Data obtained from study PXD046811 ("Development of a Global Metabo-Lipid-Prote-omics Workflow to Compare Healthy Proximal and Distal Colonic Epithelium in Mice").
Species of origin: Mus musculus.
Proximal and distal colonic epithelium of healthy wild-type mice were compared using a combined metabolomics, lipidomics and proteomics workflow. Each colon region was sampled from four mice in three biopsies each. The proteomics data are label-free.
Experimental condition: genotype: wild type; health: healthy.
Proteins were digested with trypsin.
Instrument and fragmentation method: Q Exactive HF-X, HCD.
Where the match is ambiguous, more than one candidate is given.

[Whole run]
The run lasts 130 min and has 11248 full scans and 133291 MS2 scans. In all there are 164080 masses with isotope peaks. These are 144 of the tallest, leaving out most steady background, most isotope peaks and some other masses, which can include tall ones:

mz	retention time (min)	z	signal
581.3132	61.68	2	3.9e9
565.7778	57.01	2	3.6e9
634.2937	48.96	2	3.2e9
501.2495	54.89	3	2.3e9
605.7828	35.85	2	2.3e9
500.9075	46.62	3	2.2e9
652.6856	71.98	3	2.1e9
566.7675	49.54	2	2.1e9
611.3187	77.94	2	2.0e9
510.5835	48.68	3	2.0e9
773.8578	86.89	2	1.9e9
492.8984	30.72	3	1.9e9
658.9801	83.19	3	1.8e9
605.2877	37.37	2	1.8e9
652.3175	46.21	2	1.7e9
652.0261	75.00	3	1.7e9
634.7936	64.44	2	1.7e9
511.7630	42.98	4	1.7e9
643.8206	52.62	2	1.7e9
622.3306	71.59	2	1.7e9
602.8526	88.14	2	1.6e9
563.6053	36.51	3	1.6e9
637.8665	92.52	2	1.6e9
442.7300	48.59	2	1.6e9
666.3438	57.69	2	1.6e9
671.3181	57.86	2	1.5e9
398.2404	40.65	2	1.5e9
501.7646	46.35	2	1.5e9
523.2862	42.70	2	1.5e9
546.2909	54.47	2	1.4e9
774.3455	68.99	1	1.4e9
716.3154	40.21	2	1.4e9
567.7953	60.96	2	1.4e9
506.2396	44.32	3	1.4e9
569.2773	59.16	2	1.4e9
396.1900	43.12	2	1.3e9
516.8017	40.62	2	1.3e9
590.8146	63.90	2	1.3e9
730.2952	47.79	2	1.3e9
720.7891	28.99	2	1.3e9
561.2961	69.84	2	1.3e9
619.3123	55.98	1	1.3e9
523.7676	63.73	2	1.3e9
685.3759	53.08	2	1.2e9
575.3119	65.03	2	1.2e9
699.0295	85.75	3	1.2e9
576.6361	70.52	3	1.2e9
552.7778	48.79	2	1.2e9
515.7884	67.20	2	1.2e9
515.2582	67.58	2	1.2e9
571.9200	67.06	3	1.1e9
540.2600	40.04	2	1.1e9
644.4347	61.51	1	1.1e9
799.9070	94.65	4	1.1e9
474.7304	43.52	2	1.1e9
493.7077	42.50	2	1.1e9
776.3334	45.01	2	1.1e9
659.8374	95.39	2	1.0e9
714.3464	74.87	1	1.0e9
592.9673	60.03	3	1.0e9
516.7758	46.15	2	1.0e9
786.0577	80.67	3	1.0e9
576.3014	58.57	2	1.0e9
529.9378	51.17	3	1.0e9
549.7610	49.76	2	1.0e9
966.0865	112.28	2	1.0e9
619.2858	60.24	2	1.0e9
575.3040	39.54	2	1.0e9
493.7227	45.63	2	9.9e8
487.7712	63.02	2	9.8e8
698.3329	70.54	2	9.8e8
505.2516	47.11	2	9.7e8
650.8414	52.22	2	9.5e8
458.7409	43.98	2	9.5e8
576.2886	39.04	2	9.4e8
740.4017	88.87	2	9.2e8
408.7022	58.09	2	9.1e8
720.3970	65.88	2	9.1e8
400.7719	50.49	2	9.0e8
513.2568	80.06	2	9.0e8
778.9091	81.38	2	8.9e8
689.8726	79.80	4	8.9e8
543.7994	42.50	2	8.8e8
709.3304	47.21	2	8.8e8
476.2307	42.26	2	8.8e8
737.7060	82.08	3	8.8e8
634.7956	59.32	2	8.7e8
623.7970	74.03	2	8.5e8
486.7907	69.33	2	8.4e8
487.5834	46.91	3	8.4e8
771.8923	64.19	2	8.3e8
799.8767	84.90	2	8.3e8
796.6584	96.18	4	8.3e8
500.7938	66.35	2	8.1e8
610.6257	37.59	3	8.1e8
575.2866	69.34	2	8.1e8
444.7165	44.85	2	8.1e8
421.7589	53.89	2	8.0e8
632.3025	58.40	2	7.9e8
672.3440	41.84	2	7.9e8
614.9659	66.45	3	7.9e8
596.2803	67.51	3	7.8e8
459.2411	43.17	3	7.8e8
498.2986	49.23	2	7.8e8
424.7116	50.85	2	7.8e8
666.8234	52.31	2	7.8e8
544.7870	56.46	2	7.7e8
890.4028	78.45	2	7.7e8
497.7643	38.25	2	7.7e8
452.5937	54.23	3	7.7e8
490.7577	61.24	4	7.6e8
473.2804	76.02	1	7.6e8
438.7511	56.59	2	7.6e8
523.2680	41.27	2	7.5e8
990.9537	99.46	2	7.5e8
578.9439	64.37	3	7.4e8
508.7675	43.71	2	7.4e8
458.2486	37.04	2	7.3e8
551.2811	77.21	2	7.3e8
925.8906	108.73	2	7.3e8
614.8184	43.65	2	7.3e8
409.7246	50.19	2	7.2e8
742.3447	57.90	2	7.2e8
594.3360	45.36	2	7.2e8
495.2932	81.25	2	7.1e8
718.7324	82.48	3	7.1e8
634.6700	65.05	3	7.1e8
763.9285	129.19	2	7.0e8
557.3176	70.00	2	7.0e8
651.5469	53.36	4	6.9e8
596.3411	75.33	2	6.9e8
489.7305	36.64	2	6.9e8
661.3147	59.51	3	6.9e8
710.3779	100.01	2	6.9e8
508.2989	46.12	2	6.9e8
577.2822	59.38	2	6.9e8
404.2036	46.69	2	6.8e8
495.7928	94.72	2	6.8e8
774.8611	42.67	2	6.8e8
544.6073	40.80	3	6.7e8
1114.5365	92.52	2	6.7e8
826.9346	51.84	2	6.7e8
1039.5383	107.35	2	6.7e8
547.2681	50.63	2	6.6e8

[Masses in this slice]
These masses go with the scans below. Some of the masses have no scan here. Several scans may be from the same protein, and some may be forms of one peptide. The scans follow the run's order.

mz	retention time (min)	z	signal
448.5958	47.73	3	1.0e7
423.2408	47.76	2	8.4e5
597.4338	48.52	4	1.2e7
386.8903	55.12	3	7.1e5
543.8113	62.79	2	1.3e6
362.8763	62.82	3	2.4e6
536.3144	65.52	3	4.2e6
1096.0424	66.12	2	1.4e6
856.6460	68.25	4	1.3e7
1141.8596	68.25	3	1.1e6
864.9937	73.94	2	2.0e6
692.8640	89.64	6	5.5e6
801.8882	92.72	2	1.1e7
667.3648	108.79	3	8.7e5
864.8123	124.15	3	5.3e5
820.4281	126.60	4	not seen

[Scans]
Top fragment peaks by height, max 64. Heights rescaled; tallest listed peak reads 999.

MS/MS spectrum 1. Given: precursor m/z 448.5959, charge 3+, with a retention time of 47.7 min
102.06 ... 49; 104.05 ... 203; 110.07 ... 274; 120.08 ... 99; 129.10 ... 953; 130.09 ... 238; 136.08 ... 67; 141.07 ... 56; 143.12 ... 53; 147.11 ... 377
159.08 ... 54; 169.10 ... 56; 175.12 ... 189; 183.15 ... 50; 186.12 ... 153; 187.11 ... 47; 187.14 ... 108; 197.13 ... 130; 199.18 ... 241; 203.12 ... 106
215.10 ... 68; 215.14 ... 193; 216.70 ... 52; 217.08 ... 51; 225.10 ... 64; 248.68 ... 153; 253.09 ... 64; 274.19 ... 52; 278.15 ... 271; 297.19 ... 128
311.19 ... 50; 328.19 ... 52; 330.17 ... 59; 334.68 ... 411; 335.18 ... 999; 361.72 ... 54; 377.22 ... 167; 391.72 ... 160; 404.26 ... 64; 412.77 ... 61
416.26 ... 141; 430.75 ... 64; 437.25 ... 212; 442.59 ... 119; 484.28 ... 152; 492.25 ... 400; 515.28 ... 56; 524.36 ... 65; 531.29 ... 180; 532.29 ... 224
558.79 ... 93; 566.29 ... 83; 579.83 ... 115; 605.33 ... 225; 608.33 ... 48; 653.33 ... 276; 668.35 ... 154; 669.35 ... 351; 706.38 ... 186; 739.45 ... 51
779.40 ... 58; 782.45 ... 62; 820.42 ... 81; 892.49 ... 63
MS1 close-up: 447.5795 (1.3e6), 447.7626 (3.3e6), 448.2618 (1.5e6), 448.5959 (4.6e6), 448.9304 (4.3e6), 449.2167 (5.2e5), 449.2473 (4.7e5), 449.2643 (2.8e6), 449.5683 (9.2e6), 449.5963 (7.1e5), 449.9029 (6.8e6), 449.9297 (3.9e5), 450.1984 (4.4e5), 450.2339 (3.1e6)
Proposed sequence: GKKPLNTLDVMK (99%)
From: Synaptopodin-2 (Synpo2, Q91YE8)
Annotation:
147.11 → y_1 +K
278.15 → y_2 +M
377.22 → y_3 +V
492.25 → y_4 +D
605.33 → y_5 +L
706.38 → y_6 +T
820.42 → y_7 +N
579.83 → y_10++ +KPL
186.12 → b_2 +GK
524.36 → b_5 +KPL
739.45 → b_7 +NT
484.28 → b_9++ +LD
129.10 → y_1-H2O
130.09 → y_1-NH3
169.10 → b_2-NH3
297.19 → b_3-NH3
311.19 → b_6-NH3++
361.72 → b_7-NH3++
442.59 → precursor-H2O+++
328.19 → internal LDV
330.17 → internal TLD
104.05 → immonium M

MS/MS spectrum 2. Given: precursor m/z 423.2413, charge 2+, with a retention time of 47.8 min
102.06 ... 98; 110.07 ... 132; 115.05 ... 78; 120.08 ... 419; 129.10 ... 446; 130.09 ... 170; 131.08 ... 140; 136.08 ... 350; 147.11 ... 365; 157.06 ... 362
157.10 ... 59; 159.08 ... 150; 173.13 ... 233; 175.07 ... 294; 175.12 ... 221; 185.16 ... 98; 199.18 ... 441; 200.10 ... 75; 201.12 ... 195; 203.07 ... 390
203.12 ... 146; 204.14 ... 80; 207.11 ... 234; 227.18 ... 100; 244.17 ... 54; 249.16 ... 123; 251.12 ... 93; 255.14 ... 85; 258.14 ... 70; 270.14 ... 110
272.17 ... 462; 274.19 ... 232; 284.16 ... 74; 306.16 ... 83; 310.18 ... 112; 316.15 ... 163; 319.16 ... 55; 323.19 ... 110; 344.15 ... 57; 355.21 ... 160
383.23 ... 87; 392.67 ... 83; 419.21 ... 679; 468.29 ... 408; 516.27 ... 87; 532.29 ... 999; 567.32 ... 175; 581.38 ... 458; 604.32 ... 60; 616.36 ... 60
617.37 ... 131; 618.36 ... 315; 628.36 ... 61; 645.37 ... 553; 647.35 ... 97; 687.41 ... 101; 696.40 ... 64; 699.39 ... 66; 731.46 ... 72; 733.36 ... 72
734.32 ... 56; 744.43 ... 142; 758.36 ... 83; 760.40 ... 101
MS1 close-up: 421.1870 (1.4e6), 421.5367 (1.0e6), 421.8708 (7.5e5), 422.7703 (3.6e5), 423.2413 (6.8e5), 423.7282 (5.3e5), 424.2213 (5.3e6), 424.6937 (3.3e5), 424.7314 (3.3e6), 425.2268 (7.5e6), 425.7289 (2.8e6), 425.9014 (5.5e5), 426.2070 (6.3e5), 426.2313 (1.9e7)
Proposed sequence: TGAENLLK (90%)
From: Rhophilin-2 (Rhpn2, Q8BWR8)
Annotation:
147.11 → y_1 +K
244.17 → y_4++ +NLL
616.36 → y_5 +E
687.41 → y_6 +A
744.43 → y_7 +G
159.08 → b_2 +TG
129.10 → y_1-H2O
130.09 → y_1-NH3
131.08 → a_2
102.06 → immonium E
Probably co-isolated: SDLLM[Oxidation]PR (2+, m/z 424.22): y_1 175.12, b_2 203.07, y_2 272.17, b_3 316.15, y_3 419.21, y_4 532.29, y_5 645.37, y_6 760.40

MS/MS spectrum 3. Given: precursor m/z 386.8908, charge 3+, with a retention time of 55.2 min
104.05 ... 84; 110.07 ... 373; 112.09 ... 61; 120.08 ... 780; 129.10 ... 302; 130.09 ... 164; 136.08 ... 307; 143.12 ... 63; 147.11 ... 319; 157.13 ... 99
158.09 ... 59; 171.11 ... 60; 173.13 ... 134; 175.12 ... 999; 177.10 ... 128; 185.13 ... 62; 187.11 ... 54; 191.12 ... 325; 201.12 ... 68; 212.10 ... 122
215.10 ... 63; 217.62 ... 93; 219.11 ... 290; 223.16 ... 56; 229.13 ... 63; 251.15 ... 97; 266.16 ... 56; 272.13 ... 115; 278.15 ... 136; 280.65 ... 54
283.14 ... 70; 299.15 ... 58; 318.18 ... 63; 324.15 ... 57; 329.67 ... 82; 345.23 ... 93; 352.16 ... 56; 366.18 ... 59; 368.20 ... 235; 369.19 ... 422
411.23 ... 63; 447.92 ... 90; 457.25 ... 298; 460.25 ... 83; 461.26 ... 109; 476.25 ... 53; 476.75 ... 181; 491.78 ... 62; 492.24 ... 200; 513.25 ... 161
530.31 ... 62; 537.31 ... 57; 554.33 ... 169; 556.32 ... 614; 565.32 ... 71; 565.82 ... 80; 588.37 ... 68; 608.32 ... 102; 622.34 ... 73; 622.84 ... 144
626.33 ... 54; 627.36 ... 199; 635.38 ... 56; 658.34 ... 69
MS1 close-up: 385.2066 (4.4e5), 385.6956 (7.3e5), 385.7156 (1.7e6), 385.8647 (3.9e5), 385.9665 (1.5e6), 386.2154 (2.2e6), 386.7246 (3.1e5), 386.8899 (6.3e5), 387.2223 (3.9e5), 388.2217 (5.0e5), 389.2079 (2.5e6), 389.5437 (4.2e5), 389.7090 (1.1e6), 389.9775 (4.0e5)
Compared with scan 1, this peptide measures about 185.12 Da lighter. Recurring here: scan 1's y_1, y_2 and y_4. Moved by the same mass: scan 1's b_7 to 554.33 (b_5 here).
Proposed sequence: KPLNTLDVMK (90%)
From: Synaptopodin-2 (Synpo2, Q91YE8)
Annotation:
147.11 → y_1 +K
278.15 → y_2 +M
492.24 → y_4 +DV
554.33 → b_5
129.10 → y_1-H2O
130.09 → y_1-NH3
537.31 → b_5-NH3
104.05 → immonium M

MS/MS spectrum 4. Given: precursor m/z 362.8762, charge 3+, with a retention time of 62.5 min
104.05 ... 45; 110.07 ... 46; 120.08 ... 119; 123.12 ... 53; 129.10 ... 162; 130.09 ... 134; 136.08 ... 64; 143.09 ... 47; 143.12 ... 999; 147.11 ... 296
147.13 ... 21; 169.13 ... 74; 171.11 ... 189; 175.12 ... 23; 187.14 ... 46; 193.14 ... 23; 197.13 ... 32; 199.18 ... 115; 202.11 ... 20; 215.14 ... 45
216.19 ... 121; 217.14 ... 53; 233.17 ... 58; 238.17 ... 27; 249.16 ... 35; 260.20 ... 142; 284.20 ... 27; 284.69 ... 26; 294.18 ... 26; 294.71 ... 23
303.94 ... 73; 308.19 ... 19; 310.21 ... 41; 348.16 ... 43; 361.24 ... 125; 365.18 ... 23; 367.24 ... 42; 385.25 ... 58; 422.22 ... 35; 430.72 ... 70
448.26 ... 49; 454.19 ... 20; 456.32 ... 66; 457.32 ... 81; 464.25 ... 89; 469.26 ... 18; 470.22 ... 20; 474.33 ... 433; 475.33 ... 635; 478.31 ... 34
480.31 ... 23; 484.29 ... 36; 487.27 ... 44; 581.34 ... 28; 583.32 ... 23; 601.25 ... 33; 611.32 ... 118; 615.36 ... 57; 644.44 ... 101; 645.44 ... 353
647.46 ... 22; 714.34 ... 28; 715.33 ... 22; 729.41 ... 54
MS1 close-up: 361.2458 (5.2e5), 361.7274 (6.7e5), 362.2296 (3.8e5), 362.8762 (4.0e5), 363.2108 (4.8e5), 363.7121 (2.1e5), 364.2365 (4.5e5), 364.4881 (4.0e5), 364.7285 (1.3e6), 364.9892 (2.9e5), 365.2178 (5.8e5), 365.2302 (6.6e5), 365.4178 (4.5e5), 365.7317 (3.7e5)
Proposed sequence: LLMNHAFIK (99%)
From: Dual specificity mitogen-activated protein kinase kinase 2 (Map2k2, Q63932)
Annotation:
147.11 → y_1 +K
260.20 → y_2 +I
478.31 → y_4 +AF
615.36 → y_5 +H
308.19 → y_5++
729.41 → y_6 +N
430.72 → y_7++ +M
487.27 → y_8++ +L
129.10 → y_1-H2O
130.09 → y_1-NH3
422.22 → y_7-NH3++
199.18 → a_2
454.19 → internal MNHA
469.26 → internal HAFI
470.22 → internal NHAF
104.05 → immonium M
110.07 → immonium H
120.08 → immonium F

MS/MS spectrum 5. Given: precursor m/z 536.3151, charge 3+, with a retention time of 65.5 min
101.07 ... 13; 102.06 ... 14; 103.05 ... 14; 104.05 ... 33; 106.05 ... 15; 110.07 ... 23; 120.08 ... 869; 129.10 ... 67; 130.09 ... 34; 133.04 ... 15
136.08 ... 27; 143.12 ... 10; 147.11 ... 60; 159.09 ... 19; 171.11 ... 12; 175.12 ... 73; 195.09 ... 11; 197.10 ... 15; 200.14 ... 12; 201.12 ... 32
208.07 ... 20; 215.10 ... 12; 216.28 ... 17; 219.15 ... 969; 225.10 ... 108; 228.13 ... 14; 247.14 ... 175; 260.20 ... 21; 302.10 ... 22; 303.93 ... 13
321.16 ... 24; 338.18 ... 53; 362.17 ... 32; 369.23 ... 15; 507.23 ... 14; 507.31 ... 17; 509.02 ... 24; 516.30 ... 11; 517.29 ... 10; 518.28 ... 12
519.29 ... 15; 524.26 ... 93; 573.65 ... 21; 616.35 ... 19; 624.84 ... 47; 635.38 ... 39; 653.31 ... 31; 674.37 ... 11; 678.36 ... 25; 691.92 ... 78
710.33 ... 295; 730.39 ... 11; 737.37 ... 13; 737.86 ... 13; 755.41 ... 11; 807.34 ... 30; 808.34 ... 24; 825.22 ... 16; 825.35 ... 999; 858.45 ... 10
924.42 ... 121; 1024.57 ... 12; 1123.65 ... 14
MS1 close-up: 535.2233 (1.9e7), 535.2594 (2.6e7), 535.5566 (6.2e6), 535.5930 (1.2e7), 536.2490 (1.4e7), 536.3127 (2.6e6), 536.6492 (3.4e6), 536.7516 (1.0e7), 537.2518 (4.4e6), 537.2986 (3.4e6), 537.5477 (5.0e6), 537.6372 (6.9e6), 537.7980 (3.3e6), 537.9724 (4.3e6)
Proposed sequence: SHISIRPSQLEVLK (90%)
From: Phosphatidylglycerophosphatase and protein-tyrosine phosphatase 1 (Ptpmt1, Q66GT5)
Annotation:
147.11 → y_1 +K
260.20 → y_2 +L
635.38 → y_11++
691.92 → y_12++ +I
507.31 → y_13+++ +H
225.10 → b_2 +SH
338.18 → b_3 +I
624.84 → b_11++
674.37 → b_12++ +V
129.10 → y_1-H2O
130.09 → y_1-NH3
197.10 → a_2
101.07 → immonium Q
102.06 → immonium E
110.07 → immonium H
Probably co-isolated: FVDGEWYR (2+, m/z 536.25): y_1 175.12, b_2 247.14, b_3 362.17, y_3 524.26, y_4 653.31, y_5 710.33, y_6 825.35, y_7 924.42

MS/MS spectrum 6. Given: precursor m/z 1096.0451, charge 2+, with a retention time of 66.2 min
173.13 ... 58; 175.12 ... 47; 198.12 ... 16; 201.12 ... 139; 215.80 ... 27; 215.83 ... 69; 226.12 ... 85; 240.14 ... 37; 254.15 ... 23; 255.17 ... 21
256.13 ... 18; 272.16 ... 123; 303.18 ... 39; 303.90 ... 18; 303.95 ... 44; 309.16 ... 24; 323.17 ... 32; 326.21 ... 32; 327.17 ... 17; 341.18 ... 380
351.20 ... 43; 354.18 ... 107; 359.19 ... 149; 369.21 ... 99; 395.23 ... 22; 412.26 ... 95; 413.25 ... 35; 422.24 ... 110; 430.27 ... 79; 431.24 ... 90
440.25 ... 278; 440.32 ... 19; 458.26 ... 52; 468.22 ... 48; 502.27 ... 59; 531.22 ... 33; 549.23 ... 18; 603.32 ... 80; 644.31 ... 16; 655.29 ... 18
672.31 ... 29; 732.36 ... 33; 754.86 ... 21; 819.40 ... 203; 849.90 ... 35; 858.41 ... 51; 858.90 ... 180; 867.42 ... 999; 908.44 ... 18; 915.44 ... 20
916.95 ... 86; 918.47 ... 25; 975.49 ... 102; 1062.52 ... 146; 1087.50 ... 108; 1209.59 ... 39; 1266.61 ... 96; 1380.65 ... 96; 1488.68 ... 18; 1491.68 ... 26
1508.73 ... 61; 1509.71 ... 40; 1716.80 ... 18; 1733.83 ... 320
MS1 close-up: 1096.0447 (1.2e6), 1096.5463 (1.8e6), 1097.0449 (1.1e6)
Proposed sequence: SLASVPQQNGFSGVSETAGAQR (99%)
From: Synaptopodin-2 (Synpo2, Q91YE8)
Annotation:
175.12 → y_1 +R
303.18 → y_2 +Q
431.24 → y_4 +GA
502.27 → y_5 +A
603.32 → y_6 +T
732.36 → y_7 +E
819.40 → y_8 +S
918.47 → y_9 +V
975.49 → y_10 +G
1062.52 → y_11 +S
1209.59 → y_12 +F
1266.61 → y_13 +G
1380.65 → y_14 +N
754.86 → y_15++ +Q
1733.83 → y_17 +PQ
867.42 → y_17++
916.95 → y_18++ +V
201.12 → b_2 +SL
272.16 → b_3 +A
359.19 → b_4 +S
458.26 → b_5 +V
1491.68 → y_15-NH3
1716.80 → y_17-NH3
858.41 → y_17-H2O++
858.90 → y_17-NH3++
254.15 → b_3-H2O
341.18 → b_4-H2O
440.25 → b_5-H2O
908.44 → b_9-NH3
173.13 → a_2
430.27 → a_5
198.12 → internal PQ-CO
226.12 → internal PQ
354.18 → internal PQQ
468.22 → internal PQQN
672.31 → internal PQQNGF

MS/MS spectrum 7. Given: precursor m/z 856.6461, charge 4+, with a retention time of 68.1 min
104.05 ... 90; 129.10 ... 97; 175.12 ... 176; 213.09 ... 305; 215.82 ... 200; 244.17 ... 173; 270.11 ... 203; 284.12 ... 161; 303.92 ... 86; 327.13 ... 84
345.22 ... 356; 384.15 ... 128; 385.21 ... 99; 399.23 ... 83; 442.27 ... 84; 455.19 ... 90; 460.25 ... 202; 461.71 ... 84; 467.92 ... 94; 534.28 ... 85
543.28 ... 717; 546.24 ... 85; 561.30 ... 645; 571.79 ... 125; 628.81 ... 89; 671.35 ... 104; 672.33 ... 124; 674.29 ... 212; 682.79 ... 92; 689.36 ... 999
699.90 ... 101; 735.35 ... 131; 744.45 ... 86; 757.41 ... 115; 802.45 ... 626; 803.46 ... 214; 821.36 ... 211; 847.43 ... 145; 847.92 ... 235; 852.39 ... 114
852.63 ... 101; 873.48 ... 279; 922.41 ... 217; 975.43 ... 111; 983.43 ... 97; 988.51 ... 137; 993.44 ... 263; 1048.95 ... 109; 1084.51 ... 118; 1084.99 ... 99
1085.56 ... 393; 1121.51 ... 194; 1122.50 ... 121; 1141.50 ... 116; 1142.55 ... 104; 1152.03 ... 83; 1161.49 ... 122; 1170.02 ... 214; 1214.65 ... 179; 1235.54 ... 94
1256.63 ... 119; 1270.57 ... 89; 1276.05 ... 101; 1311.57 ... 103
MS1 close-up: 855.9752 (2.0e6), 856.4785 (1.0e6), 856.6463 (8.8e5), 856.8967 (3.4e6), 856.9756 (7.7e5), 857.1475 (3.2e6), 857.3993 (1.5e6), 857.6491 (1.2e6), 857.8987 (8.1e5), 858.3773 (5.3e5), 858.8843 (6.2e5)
Proposed sequence: ERMEQFTAQNEEEKTGGMAGGGPDALQTDGLR (99%)
From: Synaptopodin-2 (Synpo2, Q91YE8)
Annotation:
175.12 → y_1 +R
345.22 → y_3 +GL
460.25 → y_4 +D
561.30 → y_5 +T
689.36 → y_6 +Q
802.45 → y_7 +L
873.48 → y_8 +A
988.51 → y_9 +D
1085.56 → y_10 +P
543.28 → y_10++
571.79 → y_11++ +G
1256.63 → y_13 +GG
628.81 → y_13++
1152.03 → y_23++
546.24 → b_4
674.29 → b_5 +Q
821.36 → b_6 +F
922.41 → b_7 +T
461.71 → b_7++
993.44 → b_8 +A
1121.51 → b_9 +Q
1235.54 → b_10 +N
682.79 → b_11++ +E
983.43 → b_17++
1048.95 → b_18++ +M
1141.50 → b_21++ +AGG
1170.02 → b_22++ +G
1276.05 → b_24++ +PD
1311.57 → b_25++ +A
671.35 → y_6-H2O
672.33 → y_6-NH3
534.28 → y_10-H2O++
975.43 → b_8-H2O
1161.49 → b_22-NH3++
852.39 → precursor-NH3++++
213.09 → internal PD
270.11 → internal GPD
284.12 → internal PDA
327.13 → internal GGPD
104.05 → immonium M
852.63 → precursor-NH3++++ isotope

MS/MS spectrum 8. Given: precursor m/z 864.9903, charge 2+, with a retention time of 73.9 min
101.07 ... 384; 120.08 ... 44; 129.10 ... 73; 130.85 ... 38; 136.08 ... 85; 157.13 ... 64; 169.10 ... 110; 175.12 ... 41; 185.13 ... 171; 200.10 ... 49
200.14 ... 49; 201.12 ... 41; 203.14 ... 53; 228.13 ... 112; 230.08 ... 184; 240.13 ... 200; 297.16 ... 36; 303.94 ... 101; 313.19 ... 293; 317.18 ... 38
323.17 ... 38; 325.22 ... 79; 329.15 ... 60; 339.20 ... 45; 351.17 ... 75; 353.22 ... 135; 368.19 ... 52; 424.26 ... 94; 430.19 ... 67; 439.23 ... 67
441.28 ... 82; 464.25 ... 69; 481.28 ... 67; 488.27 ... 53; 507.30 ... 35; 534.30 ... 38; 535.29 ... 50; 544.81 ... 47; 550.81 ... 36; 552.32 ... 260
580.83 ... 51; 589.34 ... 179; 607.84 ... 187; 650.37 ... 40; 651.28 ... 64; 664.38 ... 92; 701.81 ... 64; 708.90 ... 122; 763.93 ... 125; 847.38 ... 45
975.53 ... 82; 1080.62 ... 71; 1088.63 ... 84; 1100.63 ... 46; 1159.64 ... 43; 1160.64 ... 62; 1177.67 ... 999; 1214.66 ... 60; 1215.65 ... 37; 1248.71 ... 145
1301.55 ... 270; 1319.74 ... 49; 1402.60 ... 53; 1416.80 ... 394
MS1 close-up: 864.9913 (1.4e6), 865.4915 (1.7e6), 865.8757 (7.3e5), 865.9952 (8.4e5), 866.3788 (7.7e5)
Proposed sequence: IAQPAAPPARPASALNLA (99%)
From: Synaptopodin-2 (Synpo2, Q91YE8)
Annotation:
203.14 → y_2 +LA
317.18 → y_3 +N
1080.62 → y_11
1177.67 → y_12 +P
589.34 → y_12++
1248.71 → y_13 +A
1319.74 → y_14 +A
1416.80 → y_15 +P
708.90 → y_15++
185.13 → b_2 +IA
313.19 → b_3 +Q
481.28 → b_5 +PA
552.32 → b_6 +A
763.93 → b_16++
1160.64 → y_12-NH3
580.83 → y_12-NH3++
464.25 → b_5-NH3
534.30 → b_6-H2O
535.29 → b_6-NH3
157.13 → a_2
169.10 → internal PA
200.10 → internal AQ
200.14 → internal LN-CO
228.13 → internal LN
240.13 → internal PAA
297.16 → internal AQP
368.19 → internal AQPA
101.07 → immonium Q

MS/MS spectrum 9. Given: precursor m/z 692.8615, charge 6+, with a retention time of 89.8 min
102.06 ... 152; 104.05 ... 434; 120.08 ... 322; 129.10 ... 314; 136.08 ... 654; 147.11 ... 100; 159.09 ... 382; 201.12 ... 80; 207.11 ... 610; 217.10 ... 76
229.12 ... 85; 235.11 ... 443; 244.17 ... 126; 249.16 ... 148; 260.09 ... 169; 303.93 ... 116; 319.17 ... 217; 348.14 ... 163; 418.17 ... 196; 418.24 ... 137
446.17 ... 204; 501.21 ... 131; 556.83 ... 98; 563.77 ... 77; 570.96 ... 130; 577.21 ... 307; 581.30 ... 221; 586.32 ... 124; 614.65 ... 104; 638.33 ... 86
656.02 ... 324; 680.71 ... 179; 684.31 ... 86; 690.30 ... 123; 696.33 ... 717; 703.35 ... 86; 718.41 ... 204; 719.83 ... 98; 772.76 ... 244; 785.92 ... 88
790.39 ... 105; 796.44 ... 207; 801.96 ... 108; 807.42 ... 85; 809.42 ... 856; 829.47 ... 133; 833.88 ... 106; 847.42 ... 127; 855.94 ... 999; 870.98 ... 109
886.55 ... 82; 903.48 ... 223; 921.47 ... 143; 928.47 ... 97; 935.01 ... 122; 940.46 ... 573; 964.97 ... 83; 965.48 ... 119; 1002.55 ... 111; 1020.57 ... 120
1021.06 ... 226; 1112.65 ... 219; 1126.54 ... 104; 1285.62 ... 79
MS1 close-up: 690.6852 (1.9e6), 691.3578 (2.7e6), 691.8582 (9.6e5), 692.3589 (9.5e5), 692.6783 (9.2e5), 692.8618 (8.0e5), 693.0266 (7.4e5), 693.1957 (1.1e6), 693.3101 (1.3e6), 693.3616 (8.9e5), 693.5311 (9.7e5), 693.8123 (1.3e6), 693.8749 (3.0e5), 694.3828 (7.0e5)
Proposed sequence: AYGSYEELAKDPNVEVAYIATQHPQHKPAVLLC[Carbamidomethyl]LAAGK (90%)
From: Trans-1,2-dihydrobenzene-1,2-diol dehydrogenase (Dhdh, Q9DBB8)
Annotation:
147.11 → y_1 +K
1112.65 → y_11
556.83 → y_11++
801.96 → y_15++
1020.57 → y_19++
680.71 → y_19+++
718.41 → y_20+++ +I
772.76 → y_21+++ +Y
796.44 → y_22+++ +A
829.47 → y_23+++ +V
235.11 → b_2 +AY
719.83 → b_13++
833.88 → b_15++ +VE
129.10 → y_1-H2O
217.10 → b_2-H2O
207.11 → a_2
102.06 → immonium E
136.08 → immonium Y
Probably co-isolated: SGDWMIDYVSGR (2+, m/z 693.31): b_3 260.09, y_3 319.17, y_4 418.24, b_4 446.17, b_5 577.21, y_5 581.30, b_6 690.30, y_6 696.33, y_7 809.42, y_8 940.46, y_9 1126.54

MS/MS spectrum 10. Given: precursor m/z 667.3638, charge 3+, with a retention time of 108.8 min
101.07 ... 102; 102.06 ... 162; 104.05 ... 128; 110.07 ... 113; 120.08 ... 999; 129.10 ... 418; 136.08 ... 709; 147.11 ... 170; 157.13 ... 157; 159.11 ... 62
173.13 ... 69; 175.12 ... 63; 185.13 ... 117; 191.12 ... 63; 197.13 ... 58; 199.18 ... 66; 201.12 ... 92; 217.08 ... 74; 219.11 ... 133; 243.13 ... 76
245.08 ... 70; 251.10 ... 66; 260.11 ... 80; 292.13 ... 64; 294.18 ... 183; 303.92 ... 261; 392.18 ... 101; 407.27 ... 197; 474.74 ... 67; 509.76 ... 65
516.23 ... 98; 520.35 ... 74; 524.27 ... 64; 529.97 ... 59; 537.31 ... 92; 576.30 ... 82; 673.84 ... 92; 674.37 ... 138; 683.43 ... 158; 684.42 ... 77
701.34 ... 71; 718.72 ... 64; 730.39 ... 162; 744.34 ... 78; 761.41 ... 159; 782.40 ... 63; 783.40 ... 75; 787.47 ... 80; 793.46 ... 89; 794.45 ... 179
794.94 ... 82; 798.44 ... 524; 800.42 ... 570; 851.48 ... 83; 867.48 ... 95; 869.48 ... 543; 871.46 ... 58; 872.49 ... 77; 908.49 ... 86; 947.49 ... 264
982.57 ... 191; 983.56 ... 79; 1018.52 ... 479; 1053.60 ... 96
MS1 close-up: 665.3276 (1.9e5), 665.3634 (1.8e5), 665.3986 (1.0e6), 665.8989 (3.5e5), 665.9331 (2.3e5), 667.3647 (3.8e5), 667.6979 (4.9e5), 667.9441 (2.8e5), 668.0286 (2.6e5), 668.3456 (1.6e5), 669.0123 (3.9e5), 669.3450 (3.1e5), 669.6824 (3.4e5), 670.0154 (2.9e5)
Proposed sequence: KLDQDTVFALAN[Deamidated]YILFK (98%)
From: Alpha-1-antitrypsin 1-3 (Serpina1c, Q00896) (or a close relative)
Annotation:
147.11 → y_1 +K
294.18 → y_2 +F
407.27 → y_3 +L
520.35 → y_4 +I
798.44 → y_6 +N[Deamidated]Y
869.48 → y_7 +A
982.57 → y_8 +L
1053.60 → y_9 +A
800.42 → b_7
947.49 → b_8 +F
1018.52 → b_9 +A
509.76 → b_9++
129.10 → y_1-H2O
782.40 → b_7-H2O
783.40 → b_7-NH3
157.13 → internal AL-CO
173.13 → internal TV-CO
185.13 → internal AL
191.12 → internal FA-CO
201.12 → internal TV
217.08 → internal DT
219.11 → internal FA
392.18 → internal N[Deamidated]YI
101.07 → immonium Q
120.08 → immonium F
136.08 → immonium Y

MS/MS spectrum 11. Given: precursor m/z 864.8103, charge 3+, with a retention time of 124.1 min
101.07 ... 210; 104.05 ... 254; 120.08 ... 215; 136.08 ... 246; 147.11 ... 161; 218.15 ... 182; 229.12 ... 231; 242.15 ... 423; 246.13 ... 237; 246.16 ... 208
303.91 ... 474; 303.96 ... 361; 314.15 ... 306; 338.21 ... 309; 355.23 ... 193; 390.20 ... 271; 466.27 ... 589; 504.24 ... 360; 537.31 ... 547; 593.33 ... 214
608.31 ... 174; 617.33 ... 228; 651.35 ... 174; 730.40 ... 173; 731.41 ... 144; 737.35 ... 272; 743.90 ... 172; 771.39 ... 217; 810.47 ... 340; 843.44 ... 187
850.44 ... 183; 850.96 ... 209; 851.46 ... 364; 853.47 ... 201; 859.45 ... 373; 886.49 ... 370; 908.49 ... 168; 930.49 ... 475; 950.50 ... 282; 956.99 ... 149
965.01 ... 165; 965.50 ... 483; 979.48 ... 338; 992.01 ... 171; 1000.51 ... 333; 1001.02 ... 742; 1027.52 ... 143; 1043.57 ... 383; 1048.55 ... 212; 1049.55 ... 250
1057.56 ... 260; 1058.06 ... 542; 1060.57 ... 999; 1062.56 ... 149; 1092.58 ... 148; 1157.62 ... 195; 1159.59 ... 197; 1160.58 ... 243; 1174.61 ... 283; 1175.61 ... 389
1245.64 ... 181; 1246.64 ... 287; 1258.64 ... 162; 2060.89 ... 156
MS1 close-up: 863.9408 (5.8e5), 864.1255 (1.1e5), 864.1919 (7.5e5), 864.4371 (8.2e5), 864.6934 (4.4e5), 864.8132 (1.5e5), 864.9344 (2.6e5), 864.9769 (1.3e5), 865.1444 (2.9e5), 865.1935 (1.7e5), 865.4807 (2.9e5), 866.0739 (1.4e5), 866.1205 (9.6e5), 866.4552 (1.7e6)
Proposed sequence: GLKESPVVPLAESELLAEILEEAR (90%)
From: Trans-1,2-dihydrobenzene-1,2-diol dehydrogenase (Dhdh, Q9DBB8)
Annotation:
246.16 → y_2 +AR
504.24 → y_4 +EE
617.33 → y_5 +L
730.40 → y_6 +I
859.45 → y_7 +E
930.49 → y_8 +A
1043.57 → y_9 +L
843.44 → y_15++
810.47 → b_8

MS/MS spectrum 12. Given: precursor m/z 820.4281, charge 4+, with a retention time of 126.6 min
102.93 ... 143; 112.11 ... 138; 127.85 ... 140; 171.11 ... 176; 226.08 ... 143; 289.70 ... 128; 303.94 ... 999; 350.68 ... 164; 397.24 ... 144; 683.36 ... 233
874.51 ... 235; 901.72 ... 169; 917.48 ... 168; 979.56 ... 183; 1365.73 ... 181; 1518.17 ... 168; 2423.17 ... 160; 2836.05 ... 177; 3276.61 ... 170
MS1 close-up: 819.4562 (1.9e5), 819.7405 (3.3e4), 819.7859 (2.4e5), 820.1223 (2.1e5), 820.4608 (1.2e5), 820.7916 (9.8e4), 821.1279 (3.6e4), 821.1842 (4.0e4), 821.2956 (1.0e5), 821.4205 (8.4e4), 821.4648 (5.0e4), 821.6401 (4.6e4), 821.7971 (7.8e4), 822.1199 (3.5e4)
Proposed sequence: no confident match

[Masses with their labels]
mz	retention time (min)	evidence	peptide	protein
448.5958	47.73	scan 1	GKKPLNTLDVMK	Synpo2
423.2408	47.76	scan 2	TGAENLLK	Rhpn2
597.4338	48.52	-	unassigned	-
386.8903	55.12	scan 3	KPLNTLDVMK	Synpo2
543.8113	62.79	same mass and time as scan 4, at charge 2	LLMNHAFIK	Map2k2
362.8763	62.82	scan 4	LLMNHAFIK	Map2k2
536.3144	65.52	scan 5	SHISIRPSQLEVLK	Ptpmt1
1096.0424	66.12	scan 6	SLASVPQQNGFSGVSETAGAQR	Synpo2
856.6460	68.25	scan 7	ERMEQFTAQNEEEKTGGMAGGGPDALQTDGLR	Synpo2
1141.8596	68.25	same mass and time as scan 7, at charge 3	ERMEQFTAQNEEEKTGGMAGGGPDALQTDGLR	Synpo2
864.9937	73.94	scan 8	IAQPAAPPARPASALNLA	Synpo2
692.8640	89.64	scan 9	AYGSYEELAKDPNVEVAYIATQHPQHKPAVLLC[Carbamidomethyl]LAAGK	Dhdh
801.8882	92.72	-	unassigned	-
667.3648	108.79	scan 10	KLDQDTVFALAN[Deamidated]YILFK	Serpina1c (or a close relative)
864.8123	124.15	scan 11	GLKESPVVPLAESELLAEILEEAR	Dhdh
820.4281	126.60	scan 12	unassigned	-

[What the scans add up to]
- Scans 1, 3, 6, 7 and 8: 5 peptides of Synaptopodin-2 (Synpo2, Q91YE8). These scans cover residues 493-524, 552-573, 801-818 and 948-959 of its 1087 residues.
- Scans 9 and 11: 2 peptides of Trans-1,2-dihydrobenzene-1,2-diol dehydrogenase (Dhdh, Q9DBB8). These scans cover residues 54-91 and 298-321 of its 333 residues.